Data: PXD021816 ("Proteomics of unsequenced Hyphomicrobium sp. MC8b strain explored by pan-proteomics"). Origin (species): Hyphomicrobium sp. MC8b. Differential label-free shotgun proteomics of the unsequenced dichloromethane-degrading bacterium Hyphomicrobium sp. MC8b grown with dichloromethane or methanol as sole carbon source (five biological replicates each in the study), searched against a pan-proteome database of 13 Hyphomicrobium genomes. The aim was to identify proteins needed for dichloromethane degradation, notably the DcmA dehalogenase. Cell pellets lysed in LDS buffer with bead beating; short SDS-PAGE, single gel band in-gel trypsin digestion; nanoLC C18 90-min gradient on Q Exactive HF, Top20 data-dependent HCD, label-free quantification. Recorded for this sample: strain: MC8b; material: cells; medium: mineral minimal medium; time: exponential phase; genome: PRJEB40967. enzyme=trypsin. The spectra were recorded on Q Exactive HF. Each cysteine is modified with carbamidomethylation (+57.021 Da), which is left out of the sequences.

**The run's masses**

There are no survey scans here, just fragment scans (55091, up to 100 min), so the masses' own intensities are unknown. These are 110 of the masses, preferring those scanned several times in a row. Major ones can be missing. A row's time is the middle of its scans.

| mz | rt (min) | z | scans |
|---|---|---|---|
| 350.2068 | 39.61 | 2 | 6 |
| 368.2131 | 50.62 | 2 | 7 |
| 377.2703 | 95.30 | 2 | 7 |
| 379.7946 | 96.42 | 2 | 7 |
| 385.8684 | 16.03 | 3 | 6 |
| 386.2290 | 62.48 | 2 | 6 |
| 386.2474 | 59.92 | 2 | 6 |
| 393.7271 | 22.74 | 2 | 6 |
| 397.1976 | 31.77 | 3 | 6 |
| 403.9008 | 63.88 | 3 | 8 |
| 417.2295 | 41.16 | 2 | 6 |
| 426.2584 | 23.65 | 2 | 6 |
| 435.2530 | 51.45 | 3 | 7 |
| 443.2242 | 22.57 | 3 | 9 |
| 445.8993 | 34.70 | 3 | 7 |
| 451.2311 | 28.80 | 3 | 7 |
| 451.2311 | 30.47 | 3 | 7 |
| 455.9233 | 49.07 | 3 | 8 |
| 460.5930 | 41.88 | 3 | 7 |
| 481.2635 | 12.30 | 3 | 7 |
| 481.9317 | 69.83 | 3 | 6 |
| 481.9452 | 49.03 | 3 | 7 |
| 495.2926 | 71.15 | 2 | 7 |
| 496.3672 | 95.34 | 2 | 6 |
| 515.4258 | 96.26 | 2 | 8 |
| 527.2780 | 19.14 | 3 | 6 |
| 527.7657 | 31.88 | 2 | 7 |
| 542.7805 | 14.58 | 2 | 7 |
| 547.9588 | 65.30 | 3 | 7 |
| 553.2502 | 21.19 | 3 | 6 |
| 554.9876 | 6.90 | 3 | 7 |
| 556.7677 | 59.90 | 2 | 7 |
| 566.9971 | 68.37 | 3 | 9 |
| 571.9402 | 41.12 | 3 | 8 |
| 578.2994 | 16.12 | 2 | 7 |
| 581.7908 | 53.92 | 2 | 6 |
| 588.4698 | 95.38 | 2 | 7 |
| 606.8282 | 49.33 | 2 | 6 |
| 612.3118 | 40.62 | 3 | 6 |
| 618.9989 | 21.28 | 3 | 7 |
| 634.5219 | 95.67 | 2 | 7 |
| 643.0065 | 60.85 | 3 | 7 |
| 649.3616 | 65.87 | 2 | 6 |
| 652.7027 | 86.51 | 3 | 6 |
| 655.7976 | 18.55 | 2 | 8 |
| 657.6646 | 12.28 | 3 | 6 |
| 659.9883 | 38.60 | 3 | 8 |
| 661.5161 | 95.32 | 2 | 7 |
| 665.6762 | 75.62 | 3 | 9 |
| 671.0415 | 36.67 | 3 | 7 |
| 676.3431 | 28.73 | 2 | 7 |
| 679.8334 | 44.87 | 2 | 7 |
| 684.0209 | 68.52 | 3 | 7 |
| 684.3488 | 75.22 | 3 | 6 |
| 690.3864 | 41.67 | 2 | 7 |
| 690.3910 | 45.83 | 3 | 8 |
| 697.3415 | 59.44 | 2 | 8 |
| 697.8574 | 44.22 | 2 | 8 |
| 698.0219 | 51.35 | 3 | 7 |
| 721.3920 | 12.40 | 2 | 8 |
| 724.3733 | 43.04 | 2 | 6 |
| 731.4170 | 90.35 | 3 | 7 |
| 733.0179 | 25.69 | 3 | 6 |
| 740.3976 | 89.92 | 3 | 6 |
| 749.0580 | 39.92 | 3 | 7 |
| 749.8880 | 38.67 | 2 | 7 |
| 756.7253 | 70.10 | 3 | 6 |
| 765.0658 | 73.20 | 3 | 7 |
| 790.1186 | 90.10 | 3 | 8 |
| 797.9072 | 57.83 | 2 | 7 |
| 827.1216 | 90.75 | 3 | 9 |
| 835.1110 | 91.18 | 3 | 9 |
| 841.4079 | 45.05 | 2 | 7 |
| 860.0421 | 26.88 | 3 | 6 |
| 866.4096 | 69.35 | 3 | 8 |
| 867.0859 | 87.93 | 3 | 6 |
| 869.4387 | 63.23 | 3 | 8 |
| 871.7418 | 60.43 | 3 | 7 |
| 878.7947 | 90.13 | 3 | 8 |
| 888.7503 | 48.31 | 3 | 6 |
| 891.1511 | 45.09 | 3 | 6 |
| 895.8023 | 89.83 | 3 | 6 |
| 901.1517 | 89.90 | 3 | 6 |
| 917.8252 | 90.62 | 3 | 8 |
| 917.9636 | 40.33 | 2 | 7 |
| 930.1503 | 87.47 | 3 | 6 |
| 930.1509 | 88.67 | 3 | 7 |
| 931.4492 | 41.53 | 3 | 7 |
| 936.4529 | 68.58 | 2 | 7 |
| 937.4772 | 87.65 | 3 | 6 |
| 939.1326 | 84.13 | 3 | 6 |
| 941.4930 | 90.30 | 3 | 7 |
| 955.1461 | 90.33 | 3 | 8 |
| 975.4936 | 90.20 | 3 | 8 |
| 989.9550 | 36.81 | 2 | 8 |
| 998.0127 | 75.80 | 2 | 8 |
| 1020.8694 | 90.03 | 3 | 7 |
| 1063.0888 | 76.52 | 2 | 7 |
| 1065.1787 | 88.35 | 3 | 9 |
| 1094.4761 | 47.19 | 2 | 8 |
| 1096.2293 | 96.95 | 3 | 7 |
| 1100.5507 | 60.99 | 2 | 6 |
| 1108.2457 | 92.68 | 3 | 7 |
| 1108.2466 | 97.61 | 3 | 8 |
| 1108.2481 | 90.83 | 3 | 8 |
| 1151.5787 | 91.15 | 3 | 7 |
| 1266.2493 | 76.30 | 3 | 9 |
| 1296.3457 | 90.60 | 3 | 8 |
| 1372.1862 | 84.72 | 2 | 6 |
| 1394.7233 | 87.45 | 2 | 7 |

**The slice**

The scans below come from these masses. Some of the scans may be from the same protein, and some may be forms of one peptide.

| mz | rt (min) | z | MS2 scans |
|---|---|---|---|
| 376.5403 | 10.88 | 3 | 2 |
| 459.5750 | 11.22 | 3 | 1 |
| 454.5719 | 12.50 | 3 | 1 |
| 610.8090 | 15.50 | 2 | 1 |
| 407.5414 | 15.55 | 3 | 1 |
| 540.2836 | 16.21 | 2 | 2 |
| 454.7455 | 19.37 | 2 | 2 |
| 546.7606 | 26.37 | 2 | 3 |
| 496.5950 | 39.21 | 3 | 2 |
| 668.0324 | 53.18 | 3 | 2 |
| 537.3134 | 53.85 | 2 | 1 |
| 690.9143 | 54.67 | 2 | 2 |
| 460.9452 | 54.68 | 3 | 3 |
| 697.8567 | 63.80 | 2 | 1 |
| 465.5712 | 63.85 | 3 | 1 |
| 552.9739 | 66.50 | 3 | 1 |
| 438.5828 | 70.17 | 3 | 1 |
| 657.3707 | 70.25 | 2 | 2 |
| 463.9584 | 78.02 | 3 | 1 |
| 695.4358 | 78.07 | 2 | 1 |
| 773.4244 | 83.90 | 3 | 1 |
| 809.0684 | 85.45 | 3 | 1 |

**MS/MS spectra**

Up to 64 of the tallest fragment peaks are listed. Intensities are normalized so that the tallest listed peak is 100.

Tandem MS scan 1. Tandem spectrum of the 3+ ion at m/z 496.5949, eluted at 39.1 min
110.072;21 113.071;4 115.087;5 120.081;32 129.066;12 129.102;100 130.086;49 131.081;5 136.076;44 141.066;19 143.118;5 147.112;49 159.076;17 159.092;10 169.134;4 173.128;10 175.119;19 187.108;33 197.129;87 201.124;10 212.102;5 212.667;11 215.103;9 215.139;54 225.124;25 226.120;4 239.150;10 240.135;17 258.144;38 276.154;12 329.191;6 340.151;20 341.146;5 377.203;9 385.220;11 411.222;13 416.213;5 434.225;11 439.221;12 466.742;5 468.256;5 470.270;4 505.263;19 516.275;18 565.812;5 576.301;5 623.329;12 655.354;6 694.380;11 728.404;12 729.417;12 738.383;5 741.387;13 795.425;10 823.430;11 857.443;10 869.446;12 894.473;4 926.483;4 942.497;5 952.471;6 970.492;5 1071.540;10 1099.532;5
Ion assignments:
m/z 147.11: y1
m/z 276.15: y2
m/z 377.20: y3
m/z 434.23: y4
m/z 505.26: y5
m/z 576.30: y6
m/z 466.74: y9^2
m/z 516.28: y10^2
m/z 565.81: y11^2
m/z 623.33: y12^2
m/z 129.10: y1-H2O
m/z 130.09: y1-NH3
m/z 258.14: y2-H2O
m/z 416.21: y4-H2O
m/z 225.12: b2-H2O
m/z 340.15: b3-H2O
m/z 439.22: b4-H2O
m/z 694.38: b6-H2O
m/z 823.43: b7-H2O
m/z 894.47: b8-H2O
m/z 215.14: a2
m/z 385.22: int. VRE
m/z 470.27: int. DVVR
Sequences that fit:
1) ELDVVREAAAGTEK (confidence 99%)
From: Adenylosuccinate synthetase (purA, A0A1I7MZU5, Hyphomicrobium facile)

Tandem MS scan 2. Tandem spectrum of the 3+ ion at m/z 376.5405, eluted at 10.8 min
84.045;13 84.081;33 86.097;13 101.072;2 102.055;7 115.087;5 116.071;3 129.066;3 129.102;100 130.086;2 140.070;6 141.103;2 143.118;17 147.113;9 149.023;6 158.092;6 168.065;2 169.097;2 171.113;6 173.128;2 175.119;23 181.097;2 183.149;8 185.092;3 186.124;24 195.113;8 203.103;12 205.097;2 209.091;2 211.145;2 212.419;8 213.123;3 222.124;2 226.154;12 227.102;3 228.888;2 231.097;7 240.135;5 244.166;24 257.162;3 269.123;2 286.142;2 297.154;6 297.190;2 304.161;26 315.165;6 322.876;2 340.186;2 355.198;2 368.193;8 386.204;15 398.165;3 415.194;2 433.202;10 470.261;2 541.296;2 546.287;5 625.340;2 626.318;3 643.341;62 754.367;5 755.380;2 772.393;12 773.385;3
Ion assignments: -
Sequences that fit: unassigned

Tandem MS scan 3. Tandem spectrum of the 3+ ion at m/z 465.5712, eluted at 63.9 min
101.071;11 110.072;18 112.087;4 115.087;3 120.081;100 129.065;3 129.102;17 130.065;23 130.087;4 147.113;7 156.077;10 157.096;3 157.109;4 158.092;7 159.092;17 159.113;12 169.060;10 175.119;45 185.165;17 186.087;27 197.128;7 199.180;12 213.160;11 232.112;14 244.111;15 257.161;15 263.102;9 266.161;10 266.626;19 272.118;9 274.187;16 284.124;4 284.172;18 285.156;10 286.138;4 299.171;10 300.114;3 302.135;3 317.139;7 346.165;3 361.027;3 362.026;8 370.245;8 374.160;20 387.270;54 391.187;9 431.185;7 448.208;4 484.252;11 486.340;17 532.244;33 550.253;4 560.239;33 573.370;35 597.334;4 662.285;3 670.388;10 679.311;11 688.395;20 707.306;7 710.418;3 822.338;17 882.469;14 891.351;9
Ion assignments:
m/z 175.12: y1
m/z 274.19: y2
m/z 387.27: y3
m/z 486.34: y4
m/z 573.37: y5
m/z 688.40: y6
m/z 317.14: b2
m/z 374.16: b3
m/z 560.24: b4
m/z 707.31: b5
m/z 822.34: b6
m/z 157.11: y1-H2O
m/z 158.09: y1-NH3
m/z 257.16: y2-NH3
m/z 370.25: y3-NH3
m/z 670.39: y6-H2O
m/z 300.11: b2-NH3
m/z 891.35: b7-H2O
m/z 346.17: a3
m/z 532.24: a4
m/z 679.31: a5
m/z 185.17: int. VL-CO
m/z 213.16: int. VL
m/z 263.10: int. FD
m/z 284.12: int. DSV-H2O
m/z 302.14: int. DSV
m/z 112.09: imm. R-NH3
m/z 120.08: imm. F
m/z 159.09: imm. W
Sequences that fit:
1) RCGWFDSVLVR (confidence 99%)
From: Adenylosuccinate synthetase (purA, A0A1I7MZU5, Hyphomicrobium facile)

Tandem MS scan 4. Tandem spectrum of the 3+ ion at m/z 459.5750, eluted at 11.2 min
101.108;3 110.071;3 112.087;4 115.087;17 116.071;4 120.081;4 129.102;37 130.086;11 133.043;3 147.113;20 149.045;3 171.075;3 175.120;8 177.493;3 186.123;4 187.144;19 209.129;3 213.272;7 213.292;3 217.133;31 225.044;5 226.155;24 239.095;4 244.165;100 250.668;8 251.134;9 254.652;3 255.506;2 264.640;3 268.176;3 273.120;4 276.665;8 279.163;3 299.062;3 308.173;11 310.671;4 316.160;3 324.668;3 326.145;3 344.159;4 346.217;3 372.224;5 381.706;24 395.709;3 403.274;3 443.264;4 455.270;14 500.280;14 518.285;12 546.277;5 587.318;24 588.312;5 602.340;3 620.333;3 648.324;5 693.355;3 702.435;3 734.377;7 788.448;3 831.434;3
Ion assignments:
m/z 147.11: y1
m/z 244.17: y2
m/z 372.22: y4
m/z 443.26: y5
m/z 500.28: y6
m/z 587.32: y7
m/z 734.38: y8
m/z 831.43: y9
m/z 546.28: b4
m/z 395.71: b6^2
m/z 129.10: y1-H2O
m/z 130.09: y1-NH3
m/z 226.16: y2-H2O
m/z 268.18: b2-NH3
m/z 264.64: b4-H2O^2
m/z 518.29: a4
m/z 273.12: int. SGAG
m/z 101.11: imm. K
m/z 112.09: imm. R-NH3
m/z 120.08: imm. F
m/z 133.04: imm. C(cam)
Sequences that fit:
1) RKTCPFSGAGAPK (confidence 99%)
From: Small ribosomal subunit protein bS18 (rpsR, A0A1I7NWH7, Hyphomicrobium facile)

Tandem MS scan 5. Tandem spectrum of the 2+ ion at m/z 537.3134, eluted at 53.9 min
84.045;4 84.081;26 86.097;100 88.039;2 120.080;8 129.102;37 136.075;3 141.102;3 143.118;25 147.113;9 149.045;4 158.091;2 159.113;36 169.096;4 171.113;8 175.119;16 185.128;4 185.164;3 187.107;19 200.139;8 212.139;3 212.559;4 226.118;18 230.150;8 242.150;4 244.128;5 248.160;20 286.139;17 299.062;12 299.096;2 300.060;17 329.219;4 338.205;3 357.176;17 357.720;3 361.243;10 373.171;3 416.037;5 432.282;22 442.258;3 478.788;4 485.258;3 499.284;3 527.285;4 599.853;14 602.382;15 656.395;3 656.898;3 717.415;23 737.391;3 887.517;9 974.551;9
Ion assignments:
m/z 147.11: y1
m/z 248.16: y2
m/z 361.24: y3
m/z 432.28: y4
m/z 602.38: y6
m/z 717.42: y7
m/z 887.52: y9
m/z 974.55: y10
m/z 187.11: b2
m/z 244.13: b3
m/z 129.10: y1-H2O
m/z 230.15: y2-H2O
m/z 169.10: b2-H2O
m/z 226.12: b3-H2O
m/z 159.11: a2
m/z 143.12: int. GI-CO
m/z 171.11: int. GI
m/z 185.13: int. IA
m/z 242.15: int. GIA
m/z 286.14: int. GID
m/z 357.18: int. DGIA
m/z 373.17: int. SGID
m/z 84.08: imm. K-NH3
m/z 86.10: imm. L/I
m/z 88.04: imm. D
Sequences that fit:
1) VSGIDGIALTK (confidence 99%)
From: Adenylosuccinate synthetase (purA, A0A1I7MZU5, Hyphomicrobium facile)

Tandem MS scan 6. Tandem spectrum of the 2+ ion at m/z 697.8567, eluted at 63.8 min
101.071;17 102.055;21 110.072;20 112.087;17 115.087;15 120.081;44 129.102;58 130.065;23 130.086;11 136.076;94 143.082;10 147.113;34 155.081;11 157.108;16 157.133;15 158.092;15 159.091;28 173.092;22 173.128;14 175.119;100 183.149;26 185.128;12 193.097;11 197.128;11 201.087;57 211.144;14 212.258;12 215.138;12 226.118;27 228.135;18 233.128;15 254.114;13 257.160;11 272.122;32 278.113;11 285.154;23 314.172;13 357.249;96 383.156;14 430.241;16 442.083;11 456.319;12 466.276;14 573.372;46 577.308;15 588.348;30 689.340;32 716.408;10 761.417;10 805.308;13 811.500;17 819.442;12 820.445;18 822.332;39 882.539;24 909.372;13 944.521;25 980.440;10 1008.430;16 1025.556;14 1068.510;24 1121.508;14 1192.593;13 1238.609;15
Same neutral mass as scan 3, at another charge and at about the same time. Recurring here: that scan's b6, y1 and y5.
Ion assignments:
m/z 175.12: y1
m/z 573.37: y5
m/z 1238.61: y10
m/z 822.33: b6
m/z 909.37: b7
m/z 1008.43: b8
m/z 1121.51: b9
m/z 157.11: y1-H2O
m/z 158.09: y1-NH3
m/z 257.16: y2-NH3
m/z 805.31: b6-NH3
m/z 980.44: a8
m/z 689.34: precursor-NH3^2
m/z 112.09: imm. R-NH3
m/z 120.08: imm. F
m/z 159.09: imm. W
Sequences that fit:
1) RCGWFDSVLVR (confidence 99%)
From: Adenylosuccinate synthetase (purA, A0A1I7MZU5, Hyphomicrobium facile)

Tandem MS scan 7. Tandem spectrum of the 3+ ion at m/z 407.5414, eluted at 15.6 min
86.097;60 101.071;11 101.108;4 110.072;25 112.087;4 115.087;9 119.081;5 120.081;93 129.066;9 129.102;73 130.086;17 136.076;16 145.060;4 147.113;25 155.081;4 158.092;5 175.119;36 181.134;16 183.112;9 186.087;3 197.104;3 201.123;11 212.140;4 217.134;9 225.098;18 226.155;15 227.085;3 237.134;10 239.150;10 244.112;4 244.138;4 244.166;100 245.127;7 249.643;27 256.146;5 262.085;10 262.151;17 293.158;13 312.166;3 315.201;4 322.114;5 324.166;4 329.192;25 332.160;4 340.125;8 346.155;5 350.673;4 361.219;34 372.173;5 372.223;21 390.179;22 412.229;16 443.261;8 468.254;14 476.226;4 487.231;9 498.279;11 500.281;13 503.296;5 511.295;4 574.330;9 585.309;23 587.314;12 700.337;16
Compared with scan 4, this peptide measures about 156.10 Da lighter. The peaks in common include that scan's y1, y2, y4, y5, y6 and y7. Moved by the same mass: that scan's b4 to 390.18 (b3 here).
Ion assignments:
m/z 147.11: y1
m/z 244.17: y2
m/z 315.20: y3
m/z 372.22: y4
m/z 443.26: y5
m/z 500.28: y6
m/z 587.31: y7
m/z 390.18: b3
m/z 487.23: b4
m/z 129.10: y1-H2O
m/z 130.09: y1-NH3
m/z 226.16: y2-H2O
m/z 212.14: b2-H2O
m/z 372.17: b3-H2O
m/z 101.11: a1
m/z 186.09: int. GAG
m/z 332.16: int. PFS
m/z 120.08: imm. F
Sequences that fit:
1) KTCPFSGAGAPK (confidence 99%)
From: Small ribosomal subunit protein bS18 (rpsR, A0A1I7NWH7, Hyphomicrobium facile)

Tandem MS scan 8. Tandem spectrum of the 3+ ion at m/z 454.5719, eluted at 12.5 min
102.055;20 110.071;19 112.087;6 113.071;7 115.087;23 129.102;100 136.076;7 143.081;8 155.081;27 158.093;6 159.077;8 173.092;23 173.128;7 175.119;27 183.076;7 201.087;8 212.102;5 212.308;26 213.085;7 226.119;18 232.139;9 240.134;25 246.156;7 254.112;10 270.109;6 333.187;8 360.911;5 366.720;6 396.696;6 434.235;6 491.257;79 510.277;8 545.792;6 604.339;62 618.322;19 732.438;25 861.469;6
Ion assignments:
m/z 175.12: y1
m/z 232.14: y2
m/z 333.19: y3
m/z 434.24: y4
m/z 491.26: y5
m/z 604.34: y6
m/z 732.44: y7
m/z 366.72: y7^2
m/z 861.47: y8
m/z 510.28: y10^2
m/z 545.79: y11^2
m/z 201.09: b2
m/z 158.09: y1-NH3
m/z 183.08: b2-H2O
m/z 254.11: b3-H2O
m/z 102.06: a1
m/z 173.09: a2
m/z 115.09: int. AA-CO
m/z 143.08: int. AA
m/z 159.08: int. GT
m/z 112.09: imm. R-NH3
Sequences that fit:
1) EAAAGTEKIGTTGR (confidence 99%)
From: Adenylosuccinate synthetase (purA, A0A1I7MZU5, Hyphomicrobium facile)

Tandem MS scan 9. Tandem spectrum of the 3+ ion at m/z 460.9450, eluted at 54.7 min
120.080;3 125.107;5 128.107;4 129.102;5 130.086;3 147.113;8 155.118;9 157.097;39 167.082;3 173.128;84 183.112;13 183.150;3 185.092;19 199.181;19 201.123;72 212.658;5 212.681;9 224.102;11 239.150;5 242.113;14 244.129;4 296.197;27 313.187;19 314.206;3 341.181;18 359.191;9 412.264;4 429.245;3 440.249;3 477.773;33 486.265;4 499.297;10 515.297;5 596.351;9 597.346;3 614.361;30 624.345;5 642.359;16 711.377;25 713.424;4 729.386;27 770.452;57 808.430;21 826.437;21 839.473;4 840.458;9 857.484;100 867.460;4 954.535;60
Ion assignments:
m/z 147.11: y1
m/z 359.19: y3
m/z 515.30: y4
m/z 614.36: y5
m/z 713.42: y6
m/z 770.45: y7
m/z 857.48: y8
m/z 429.25: y8^2
m/z 954.54: y9
m/z 477.77: y9^2
m/z 201.12: b2
m/z 314.21: b3
m/z 129.10: y1-H2O
m/z 130.09: y1-NH3
m/z 244.13: y2-H2O
m/z 341.18: y3-H2O
m/z 596.35: y5-H2O
m/z 839.47: y8-H2O
m/z 840.46: y8-NH3
m/z 183.11: b2-H2O
m/z 296.20: b3-H2O
m/z 173.13: a2
m/z 157.10: int. GV
m/z 167.08: int. PS-H2O
m/z 185.09: int. PS
m/z 224.10: int. PSG-H2O
m/z 242.11: int. PSG
m/z 412.26: int. GVVR
m/z 440.25: int. PSGVV
Sequences that fit:
1) LSLLPSGVVRPDK (confidence 99%)
From: Adenylosuccinate synthetase (purA, A0A1I7MZU5, Hyphomicrobium facile)

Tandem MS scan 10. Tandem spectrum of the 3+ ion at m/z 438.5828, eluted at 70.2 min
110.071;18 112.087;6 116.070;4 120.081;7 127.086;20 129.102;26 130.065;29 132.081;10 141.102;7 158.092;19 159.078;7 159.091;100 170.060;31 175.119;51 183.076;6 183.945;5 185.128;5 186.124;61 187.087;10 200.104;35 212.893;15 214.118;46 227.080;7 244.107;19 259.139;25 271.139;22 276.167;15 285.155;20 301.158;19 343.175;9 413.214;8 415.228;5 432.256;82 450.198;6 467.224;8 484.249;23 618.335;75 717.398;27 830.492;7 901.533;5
Ion assignments:
m/z 175.12: y1
m/z 276.17: y2
m/z 432.26: y4
m/z 618.34: y5
m/z 830.49: y7
m/z 901.53: y8
m/z 214.12: b2
m/z 285.16: b3
m/z 413.21: b4
m/z 484.25: b5
m/z 158.09: y1-NH3
m/z 259.14: y2-NH3
m/z 415.23: y4-NH3
m/z 301.16: y5-NH3^2
m/z 467.22: b5-NH3
m/z 186.12: a2
m/z 200.10: int. AQ
m/z 244.11: int. WG
m/z 271.14: int. AQA
m/z 343.18: int. WGV
m/z 112.09: imm. R-NH3
m/z 159.09: imm. W
Sequences that fit:
1) NVAQAVIWGVTR (confidence 98%)
From: Cytochrome c, mono-and diheme variants (SAMN04488557_1032, A0A1I7N1W1, Hyphomicrobium facile)

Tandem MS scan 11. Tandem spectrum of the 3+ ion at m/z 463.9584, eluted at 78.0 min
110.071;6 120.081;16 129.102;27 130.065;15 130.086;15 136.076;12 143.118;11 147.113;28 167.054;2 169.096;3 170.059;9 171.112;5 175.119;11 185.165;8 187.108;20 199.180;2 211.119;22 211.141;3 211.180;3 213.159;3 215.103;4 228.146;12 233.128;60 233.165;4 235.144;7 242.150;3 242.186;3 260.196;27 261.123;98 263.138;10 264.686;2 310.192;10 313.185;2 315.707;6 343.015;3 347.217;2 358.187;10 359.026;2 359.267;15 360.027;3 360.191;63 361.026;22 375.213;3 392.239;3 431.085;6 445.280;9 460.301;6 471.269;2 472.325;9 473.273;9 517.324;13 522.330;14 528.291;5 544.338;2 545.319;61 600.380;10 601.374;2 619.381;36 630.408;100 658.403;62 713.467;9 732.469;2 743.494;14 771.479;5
Ion assignments:
m/z 147.11: y1
m/z 260.20: y2
m/z 359.27: y3
m/z 522.33: y4
m/z 619.38: y5
m/z 310.19: y5^2
m/z 732.47: y6
m/z 228.15: b2
m/z 375.21: b3
m/z 545.32: b5
m/z 658.40: b6
m/z 771.48: b7
m/z 129.10: y1-H2O
m/z 130.09: y1-NH3
m/z 242.19: y2-H2O
m/z 211.12: b2-NH3
m/z 358.19: b3-NH3
m/z 471.27: b4-NH3
m/z 528.29: b5-NH3
m/z 347.22: a3
m/z 517.32: a5
m/z 630.41: a6
m/z 743.49: a7
m/z 360.19: int. PYV
m/z 473.27: int. LPYV
m/z 120.08: imm. F
m/z 136.08: imm. Y
Sequences that fit:
1) ARFLGLLPYVIK (confidence 99%)
From: Small ribosomal subunit protein bS18 (rpsR, A0A1I7NWH7, Hyphomicrobium facile)

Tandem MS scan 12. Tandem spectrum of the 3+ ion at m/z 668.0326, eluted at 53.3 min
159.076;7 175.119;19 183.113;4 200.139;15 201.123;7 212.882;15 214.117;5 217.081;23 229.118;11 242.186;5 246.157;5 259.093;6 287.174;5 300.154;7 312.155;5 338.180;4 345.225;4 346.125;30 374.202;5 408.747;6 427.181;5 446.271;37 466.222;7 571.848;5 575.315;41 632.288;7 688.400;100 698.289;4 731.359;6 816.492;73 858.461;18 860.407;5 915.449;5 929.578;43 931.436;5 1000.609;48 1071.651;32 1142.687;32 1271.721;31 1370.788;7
Ion assignments: -
Sequences that fit: unknown

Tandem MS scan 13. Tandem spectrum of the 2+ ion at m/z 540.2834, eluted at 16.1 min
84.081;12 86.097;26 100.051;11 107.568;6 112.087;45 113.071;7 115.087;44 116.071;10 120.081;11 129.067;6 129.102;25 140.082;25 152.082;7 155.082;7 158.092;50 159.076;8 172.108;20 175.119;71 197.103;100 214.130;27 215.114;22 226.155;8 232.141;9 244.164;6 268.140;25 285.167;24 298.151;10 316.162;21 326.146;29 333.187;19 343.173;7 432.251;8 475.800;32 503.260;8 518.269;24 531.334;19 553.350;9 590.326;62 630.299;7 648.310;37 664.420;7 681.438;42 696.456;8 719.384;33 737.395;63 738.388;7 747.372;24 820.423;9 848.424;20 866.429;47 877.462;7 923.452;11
Ion assignments:
m/z 175.12: y1
m/z 232.14: y2
m/z 333.19: y3
m/z 432.25: y4
m/z 590.33: y6
m/z 737.40: y7
m/z 866.43: y8
m/z 214.13: b2
m/z 343.17: b3
m/z 648.31: b6
m/z 747.37: b7
m/z 848.42: b8
m/z 158.09: y1-NH3
m/z 215.11: y2-NH3
m/z 316.16: y3-NH3
m/z 719.38: y7-H2O
m/z 503.26: y9-NH3^2
m/z 197.10: b2-NH3
m/z 326.15: b3-NH3
m/z 630.30: b6-H2O
m/z 159.08: int. GT
m/z 112.09: imm. R-NH3
m/z 120.08: imm. F
Sequences that fit:
1) GREFGTVTGR (confidence 99%)
From: Adenylosuccinate synthetase (purA, A0A1I7MZU5, Hyphomicrobium facile)

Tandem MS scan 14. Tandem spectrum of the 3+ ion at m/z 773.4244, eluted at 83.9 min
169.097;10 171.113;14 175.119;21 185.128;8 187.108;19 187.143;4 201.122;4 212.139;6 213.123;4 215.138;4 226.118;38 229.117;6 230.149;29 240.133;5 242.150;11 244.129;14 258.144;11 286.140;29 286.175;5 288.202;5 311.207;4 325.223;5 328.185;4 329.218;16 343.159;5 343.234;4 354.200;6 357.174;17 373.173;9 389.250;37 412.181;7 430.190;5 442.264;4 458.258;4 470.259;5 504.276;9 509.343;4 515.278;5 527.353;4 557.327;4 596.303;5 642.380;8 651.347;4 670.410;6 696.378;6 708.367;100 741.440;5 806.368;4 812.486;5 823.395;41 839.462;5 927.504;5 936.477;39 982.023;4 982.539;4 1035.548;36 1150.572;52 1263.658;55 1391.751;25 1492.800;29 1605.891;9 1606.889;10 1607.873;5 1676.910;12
Relative to scan 5, this peptide measures about 1244.64 Da heavier. Shared peaks include that scan's b2 and b3. Shifted by that mass: that scan's y1 to 1391.75 (y12 here), y2 to 1492.80 (y13 here), y3 to 1605.89 (y14 here), y4 to 1676.91 (y15 here).
Ion assignments:
m/z 175.12: y1
m/z 288.20: y2
m/z 389.25: y3
m/z 504.28: y4
m/z 651.35: y5
m/z 708.37: y6
m/z 823.40: y7
m/z 936.48: y8
m/z 1035.55: y9
m/z 1150.57: y10
m/z 1263.66: y11
m/z 1391.75: y12
m/z 696.38: y12^2
m/z 1492.80: y13
m/z 1605.89: y14
m/z 1676.91: y15
m/z 187.11: b2
m/z 244.13: b3
m/z 806.37: y7-NH3
m/z 169.10: b2-H2O
m/z 226.12: b3-H2O
m/z 171.11: int. GI
m/z 185.13: int. IA
m/z 187.14: int. LT-CO
m/z 201.12: int. ID-CO
m/z 212.14: int. TK-H2O
m/z 215.14: int. LT
m/z 229.12: int. ID
m/z 230.15: int. TK
m/z 240.13: int. SGI-H2O
m/z 242.15: int. GIA
m/z 258.14: int. SGI
m/z 286.14: int. GID
m/z 286.18: int. ALT
m/z 325.22: int. LTK-H2O
m/z 328.19: int. LDV
m/z 343.16: int. GIDG
m/z 343.23: int. LTK
m/z 357.17: int. DGIA
m/z 373.17: int. SGID
m/z 458.26: int. TKLD
m/z 1606.89: y14 M+1
Sequences that fit:
1) VSGIDGIALTKLDVLDGFDTIR (confidence 99%)
From: a variant or close relative of Adenylosuccinate synthetase (purA, A0A1I7MZU5, Hyphomicrobium facile)

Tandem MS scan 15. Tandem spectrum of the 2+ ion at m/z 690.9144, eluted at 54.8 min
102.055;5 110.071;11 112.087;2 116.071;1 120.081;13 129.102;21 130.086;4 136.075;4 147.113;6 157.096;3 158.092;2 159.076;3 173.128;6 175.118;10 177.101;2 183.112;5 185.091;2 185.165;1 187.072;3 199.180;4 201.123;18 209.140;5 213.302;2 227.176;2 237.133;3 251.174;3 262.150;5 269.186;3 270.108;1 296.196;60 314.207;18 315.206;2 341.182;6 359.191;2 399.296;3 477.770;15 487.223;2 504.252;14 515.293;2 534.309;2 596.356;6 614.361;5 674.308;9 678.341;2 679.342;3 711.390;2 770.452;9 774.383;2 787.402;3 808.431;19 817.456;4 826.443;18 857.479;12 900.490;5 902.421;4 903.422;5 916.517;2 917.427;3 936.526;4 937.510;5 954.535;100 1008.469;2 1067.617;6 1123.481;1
The same neutral mass as scan 9, in a different charge state and at about the same time. Recurring here: scan 9's y1, y3, y4, y5, y7, y8, y9 and y9^2.
Ion assignments:
m/z 147.11: y1
m/z 359.19: y3
m/z 515.29: y4
m/z 614.36: y5
m/z 770.45: y7
m/z 857.48: y8
m/z 954.54: y9
m/z 477.77: y9^2
m/z 1067.62: y10
m/z 534.31: y10^2
m/z 201.12: b2
m/z 314.21: b3
m/z 129.10: y1-H2O
m/z 130.09: y1-NH3
m/z 341.18: y3-H2O
m/z 596.36: y5-H2O
m/z 936.53: y9-H2O
m/z 937.51: y9-NH3
m/z 183.11: b2-H2O
m/z 296.20: b3-H2O
m/z 173.13: a2
m/z 157.10: int. GV
m/z 185.09: int. PS
m/z 199.18: int. LL-CO
m/z 227.18: int. LL
m/z 112.09: imm. R-NH3
Sequences that fit:
1) LSLLPSGVVRPDK (confidence 99%)
From: Adenylosuccinate synthetase (purA, A0A1I7MZU5, Hyphomicrobium facile)

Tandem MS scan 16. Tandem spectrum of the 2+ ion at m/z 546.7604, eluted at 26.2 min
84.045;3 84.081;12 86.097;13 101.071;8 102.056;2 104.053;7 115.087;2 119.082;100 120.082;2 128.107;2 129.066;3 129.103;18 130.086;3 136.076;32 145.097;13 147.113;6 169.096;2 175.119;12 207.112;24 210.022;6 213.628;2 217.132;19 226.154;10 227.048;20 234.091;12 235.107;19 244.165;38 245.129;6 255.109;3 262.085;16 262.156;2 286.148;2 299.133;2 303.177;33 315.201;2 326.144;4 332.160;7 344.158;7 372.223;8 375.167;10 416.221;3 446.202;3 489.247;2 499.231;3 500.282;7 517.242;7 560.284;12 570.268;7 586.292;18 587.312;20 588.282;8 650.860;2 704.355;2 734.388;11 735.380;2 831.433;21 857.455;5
Compared with scan 7, the neutral mass is about 128.10 Da lighter. The peaks in common include scan 7's y1, y2, y3, y4, y6 and y7. Moved by the same mass: that scan's b3 to 262.09 (b2 here).
Ion assignments:
m/z 147.11: y1
m/z 244.17: y2
m/z 315.20: y3
m/z 372.22: y4
m/z 500.28: y6
m/z 587.31: y7
m/z 734.39: y8
m/z 831.43: y9
m/z 416.22: y9^2
m/z 262.09: b2
m/z 129.10: y1-H2O
m/z 130.09: y1-NH3
m/z 226.15: y2-H2O
m/z 234.09: a2
m/z 332.16: int. PFS
m/z 517.24: int. PFSGAG
m/z 84.08: imm. K-NH3
m/z 120.08: imm. F
Sequences that fit:
1) TCPFSGAGAPK (confidence 99%)
From: Small ribosomal subunit protein bS18 (rpsR, A0A1I7NWH7, Hyphomicrobium facile)

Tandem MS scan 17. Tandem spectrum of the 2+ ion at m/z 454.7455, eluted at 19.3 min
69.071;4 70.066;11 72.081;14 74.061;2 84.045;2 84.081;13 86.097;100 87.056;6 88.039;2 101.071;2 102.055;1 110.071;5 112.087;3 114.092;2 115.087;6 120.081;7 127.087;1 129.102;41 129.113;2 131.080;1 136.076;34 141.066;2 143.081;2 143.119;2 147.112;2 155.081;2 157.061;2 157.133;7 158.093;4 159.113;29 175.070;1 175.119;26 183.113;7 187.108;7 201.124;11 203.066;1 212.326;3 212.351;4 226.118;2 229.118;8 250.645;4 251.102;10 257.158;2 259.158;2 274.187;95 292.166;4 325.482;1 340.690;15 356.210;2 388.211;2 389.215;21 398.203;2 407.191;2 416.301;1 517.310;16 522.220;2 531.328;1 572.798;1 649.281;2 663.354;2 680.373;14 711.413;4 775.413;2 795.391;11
Ion assignments:
m/z 175.12: y1
m/z 274.19: y2
m/z 389.22: y3
m/z 517.31: y4
m/z 259.16: y4^2
m/z 680.37: y5
m/z 340.69: y5^2
m/z 795.39: y6
m/z 398.20: y6^2
m/z 229.12: b2
m/z 158.09: y1-NH3
m/z 257.16: y2-NH3
m/z 250.65: y4-NH3^2
m/z 201.12: a2
m/z 292.17: int. YK
m/z 407.19: int. DYK
m/z 522.22: int. DYKD
m/z 72.08: imm. V
m/z 84.08: imm. K-NH3
m/z 86.10: imm. L/I
m/z 88.04: imm. D
m/z 112.09: imm. R-NH3
m/z 129.11: imm. R
m/z 136.08: imm. Y
Sequences that fit:
1) IDYKDVR (confidence 99%)
From: Small ribosomal subunit protein bS18 (rpsR, A0A1I7NWH7, Hyphomicrobium facile)

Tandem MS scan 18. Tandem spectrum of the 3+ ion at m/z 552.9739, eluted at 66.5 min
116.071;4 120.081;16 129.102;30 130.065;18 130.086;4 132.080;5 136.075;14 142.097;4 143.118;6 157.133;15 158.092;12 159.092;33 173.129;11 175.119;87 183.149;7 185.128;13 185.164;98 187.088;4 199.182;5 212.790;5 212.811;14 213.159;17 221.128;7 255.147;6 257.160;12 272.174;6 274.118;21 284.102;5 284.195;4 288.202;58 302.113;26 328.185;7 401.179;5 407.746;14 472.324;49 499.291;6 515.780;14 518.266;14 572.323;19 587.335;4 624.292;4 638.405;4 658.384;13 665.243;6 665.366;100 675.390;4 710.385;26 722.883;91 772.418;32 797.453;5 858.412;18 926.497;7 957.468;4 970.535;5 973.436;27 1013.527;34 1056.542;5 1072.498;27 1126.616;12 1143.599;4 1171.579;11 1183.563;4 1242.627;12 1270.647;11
Ion assignments:
m/z 175.12: y1
m/z 472.32: y4
m/z 658.38: y6
m/z 407.75: y7^2
m/z 515.78: y9^2
m/z 572.32: y10^2
m/z 665.37: y11^2
m/z 722.88: y12^2
m/z 772.42: y13^2
m/z 213.16: b2
m/z 328.19: b3
m/z 158.09: y1-NH3
m/z 257.16: y2-NH3
m/z 797.45: y7-NH3
m/z 926.50: y8-NH3
m/z 1013.53: y9-NH3
m/z 1126.62: y10-NH3
m/z 185.16: a2
m/z 274.12: int. DW-CO
m/z 302.11: int. DW
m/z 401.18: int. VDW
m/z 159.09: imm. W
Sequences that fit:
1) IVDWLSERADVVVR (confidence 99%)
From: Adenylosuccinate synthetase (purA, A0A1I7MZU5, Hyphomicrobium facile)

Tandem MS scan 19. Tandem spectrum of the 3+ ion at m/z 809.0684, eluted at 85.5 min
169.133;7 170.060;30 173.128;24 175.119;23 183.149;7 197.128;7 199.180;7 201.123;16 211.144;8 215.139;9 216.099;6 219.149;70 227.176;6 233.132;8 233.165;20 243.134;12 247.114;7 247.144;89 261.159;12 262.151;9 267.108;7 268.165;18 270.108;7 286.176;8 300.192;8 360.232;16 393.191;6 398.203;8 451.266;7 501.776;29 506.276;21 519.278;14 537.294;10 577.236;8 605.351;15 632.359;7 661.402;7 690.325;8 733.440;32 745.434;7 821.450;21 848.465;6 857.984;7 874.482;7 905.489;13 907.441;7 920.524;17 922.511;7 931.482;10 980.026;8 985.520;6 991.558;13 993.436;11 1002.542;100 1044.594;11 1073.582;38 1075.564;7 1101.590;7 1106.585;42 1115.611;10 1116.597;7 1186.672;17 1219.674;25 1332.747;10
Ion assignments:
m/z 519.28: y5
m/z 632.36: y6
m/z 745.43: y7
m/z 874.48: y8
m/z 1044.59: y10
m/z 1115.61: y11
m/z 267.11: b2
m/z 577.24: b4
m/z 690.33: b5
m/z 993.44: b8
Sequences that fit:
1) HEYFITDSWEAGIELLGSEVK isolated at M+2 (confidence 90%)
From: SsrA-binding protein (smpB, A0A1I7N1Q2, Hyphomicrobium facile)

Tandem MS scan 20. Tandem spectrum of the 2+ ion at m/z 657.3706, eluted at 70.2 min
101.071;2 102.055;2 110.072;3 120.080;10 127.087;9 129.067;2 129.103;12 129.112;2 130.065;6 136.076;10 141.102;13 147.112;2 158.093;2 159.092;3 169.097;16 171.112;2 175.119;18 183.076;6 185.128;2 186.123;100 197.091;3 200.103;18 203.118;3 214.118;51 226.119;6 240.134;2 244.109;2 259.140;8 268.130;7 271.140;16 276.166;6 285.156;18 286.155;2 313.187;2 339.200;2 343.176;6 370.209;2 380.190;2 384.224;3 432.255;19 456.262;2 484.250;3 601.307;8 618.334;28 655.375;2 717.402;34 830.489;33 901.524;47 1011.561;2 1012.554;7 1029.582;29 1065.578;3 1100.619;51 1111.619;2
The same neutral mass as scan 10, at another charge and at about the same time. Shared peaks include that scan's b3, b5, y1, y2, y4, y5, y7 and y8.
Ion assignments:
m/z 175.12: y1
m/z 276.17: y2
m/z 432.26: y4
m/z 618.33: y5
m/z 830.49: y7
m/z 901.52: y8
m/z 1029.58: y9
m/z 1100.62: y10
m/z 214.12: b2
m/z 285.16: b3
m/z 484.25: b5
m/z 158.09: y1-NH3
m/z 259.14: y2-NH3
m/z 601.31: y5-NH3
m/z 1012.55: y9-NH3
m/z 197.09: b2-NH3
m/z 268.13: b3-NH3
m/z 186.12: a2
m/z 171.11: int. VA
m/z 200.10: int. AQ
m/z 244.11: int. WG
m/z 271.14: int. AQA
m/z 343.18: int. WGV
m/z 370.21: int. VAQA
m/z 456.26: int. VIWG
m/z 101.07: imm. Q
m/z 129.11: imm. R
m/z 159.09: imm. W
Sequences that fit:
1) NVAQAVIWGVTR (confidence 95%)
From: Cytochrome c, mono-and diheme variants (SAMN04488557_1032, A0A1I7N1W1, Hyphomicrobium facile)

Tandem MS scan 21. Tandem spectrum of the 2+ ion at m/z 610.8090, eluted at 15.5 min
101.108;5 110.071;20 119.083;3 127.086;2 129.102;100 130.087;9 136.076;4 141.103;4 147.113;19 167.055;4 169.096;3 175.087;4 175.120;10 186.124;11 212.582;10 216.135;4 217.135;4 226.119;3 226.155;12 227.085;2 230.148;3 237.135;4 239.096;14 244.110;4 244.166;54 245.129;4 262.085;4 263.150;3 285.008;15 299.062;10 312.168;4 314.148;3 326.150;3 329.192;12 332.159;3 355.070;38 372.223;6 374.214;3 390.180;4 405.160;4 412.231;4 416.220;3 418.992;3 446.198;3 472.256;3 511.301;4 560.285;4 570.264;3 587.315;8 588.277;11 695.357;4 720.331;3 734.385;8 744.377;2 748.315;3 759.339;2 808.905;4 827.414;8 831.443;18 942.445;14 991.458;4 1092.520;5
The same neutral mass as scan 7, at another charge and at about the same time. Recurring here: scan 7's b3, y1, y2, y4 and y7.
Ion assignments:
m/z 147.11: y1
m/z 244.17: y2
m/z 372.22: y4
m/z 587.32: y7
m/z 734.39: y8
m/z 831.44: y9
m/z 416.22: y9^2
m/z 991.46: y10
m/z 1092.52: y11
m/z 230.15: b2
m/z 390.18: b3
m/z 129.10: y1-H2O
m/z 130.09: y1-NH3
m/z 226.16: y2-H2O
m/z 101.11: a1
m/z 226.12: int. GAP
m/z 314.15: int. PFS-H2O
m/z 332.16: int. PFS
m/z 405.16: int. CPF
Sequences that fit:
1) KTCPFSGAGAPK (confidence 99%)
From: Small ribosomal subunit protein bS18 (rpsR, A0A1I7NWH7, Hyphomicrobium facile)

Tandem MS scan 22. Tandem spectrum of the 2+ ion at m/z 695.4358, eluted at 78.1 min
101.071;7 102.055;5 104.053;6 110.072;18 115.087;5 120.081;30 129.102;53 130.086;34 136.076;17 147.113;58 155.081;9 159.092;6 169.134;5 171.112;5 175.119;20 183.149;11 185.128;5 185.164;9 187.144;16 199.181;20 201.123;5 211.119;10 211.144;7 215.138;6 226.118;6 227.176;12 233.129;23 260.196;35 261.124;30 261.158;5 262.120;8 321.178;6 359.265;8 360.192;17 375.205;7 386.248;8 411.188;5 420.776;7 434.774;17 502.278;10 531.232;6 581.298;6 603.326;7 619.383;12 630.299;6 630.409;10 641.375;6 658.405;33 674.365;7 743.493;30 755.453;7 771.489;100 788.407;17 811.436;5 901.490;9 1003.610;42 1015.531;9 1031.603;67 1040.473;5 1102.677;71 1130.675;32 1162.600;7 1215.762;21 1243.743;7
The same neutral mass as scan 11, in a different charge state and at about the same time. Recurring here: scan 11's b6, b7, y1, y2, y3 and y5.
Ion assignments:
m/z 147.11: y1
m/z 260.20: y2
m/z 359.27: y3
m/z 619.38: y5
m/z 658.41: b6
m/z 771.49: b7
m/z 386.25: b7^2
m/z 434.77: b8^2
m/z 1031.60: b9
m/z 1130.68: b10
m/z 1243.74: b11
m/z 129.10: y1-H2O
m/z 130.09: y1-NH3
m/z 211.12: b2-NH3
m/z 641.38: b6-NH3
m/z 630.41: a6
m/z 743.49: a7
m/z 1003.61: a9
m/z 1102.68: a10
m/z 1215.76: a11
m/z 171.11: int. LG
m/z 183.15: int. LP-CO
m/z 199.18: int. LL-CO
m/z 211.14: int. LP
m/z 227.18: int. LL
m/z 233.13: int. PY-CO
m/z 261.12: int. PY
m/z 261.16: int. FL
m/z 360.19: int. PYV
m/z 120.08: imm. F
m/z 136.08: imm. Y
Sequences that fit:
1) ARFLGLLPYVIK (confidence 99%)
From: Small ribosomal subunit protein bS18 (rpsR, A0A1I7NWH7, Hyphomicrobium facile)

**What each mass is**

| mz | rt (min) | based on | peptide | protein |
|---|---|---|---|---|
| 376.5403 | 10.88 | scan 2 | no label | - |
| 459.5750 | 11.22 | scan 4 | RKTCPFSGAGAPK | rpsR |
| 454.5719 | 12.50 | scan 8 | EAAAGTEKIGTTGR | purA |
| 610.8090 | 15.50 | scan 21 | KTCPFSGAGAPK | rpsR |
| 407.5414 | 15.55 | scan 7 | KTCPFSGAGAPK | rpsR |
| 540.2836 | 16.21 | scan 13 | GREFGTVTGR | purA |
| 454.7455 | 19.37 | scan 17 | IDYKDVR | rpsR |
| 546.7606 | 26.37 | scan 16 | TCPFSGAGAPK | rpsR |
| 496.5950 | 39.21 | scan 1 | ELDVVREAAAGTEK | purA |
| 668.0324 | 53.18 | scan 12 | no label | - |
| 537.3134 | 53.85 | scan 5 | VSGIDGIALTK | purA |
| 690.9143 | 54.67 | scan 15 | LSLLPSGVVRPDK | purA |
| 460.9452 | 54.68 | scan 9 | LSLLPSGVVRPDK | purA |
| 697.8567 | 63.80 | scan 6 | RCGWFDSVLVR | purA |
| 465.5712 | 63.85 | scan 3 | RCGWFDSVLVR | purA |
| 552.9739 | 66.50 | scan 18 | IVDWLSERADVVVR | purA |
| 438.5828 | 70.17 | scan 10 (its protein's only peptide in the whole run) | NVAQAVIWGVTR | Cytochrome c, mono-and diheme variants (A0A1I7N1W1) (rests on one peptide) |
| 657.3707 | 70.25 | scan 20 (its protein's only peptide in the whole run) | NVAQAVIWGVTR | Cytochrome c, mono-and diheme variants (A0A1I7N1W1) (rests on one peptide) |
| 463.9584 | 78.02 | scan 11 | ARFLGLLPYVIK | rpsR |
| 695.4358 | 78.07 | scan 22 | ARFLGLLPYVIK | rpsR |
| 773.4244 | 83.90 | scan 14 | VSGIDGIALTKLDVLDGFDTIR | a variant or close relative of purA |
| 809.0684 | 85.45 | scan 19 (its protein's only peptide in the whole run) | HEYFITDSWEAGIELLGSEVK isolated at M+2 | smpB (rests on one peptide) |

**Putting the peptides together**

- Scans 1, 3, 5, 6, 8, 9, 13, 14, 15 and 18: 8 peptides of Adenylosuccinate synthetase (purA, A0A1I7MZU5, Hyphomicrobium facile) or of its close relatives.
- Scans 4, 7, 11, 16, 17, 21 and 22: 5 peptides of Small ribosomal subunit protein bS18 (rpsR, A0A1I7NWH7, Hyphomicrobium facile). These scans cover residues 19-38 and 73-84 of its 84 residues.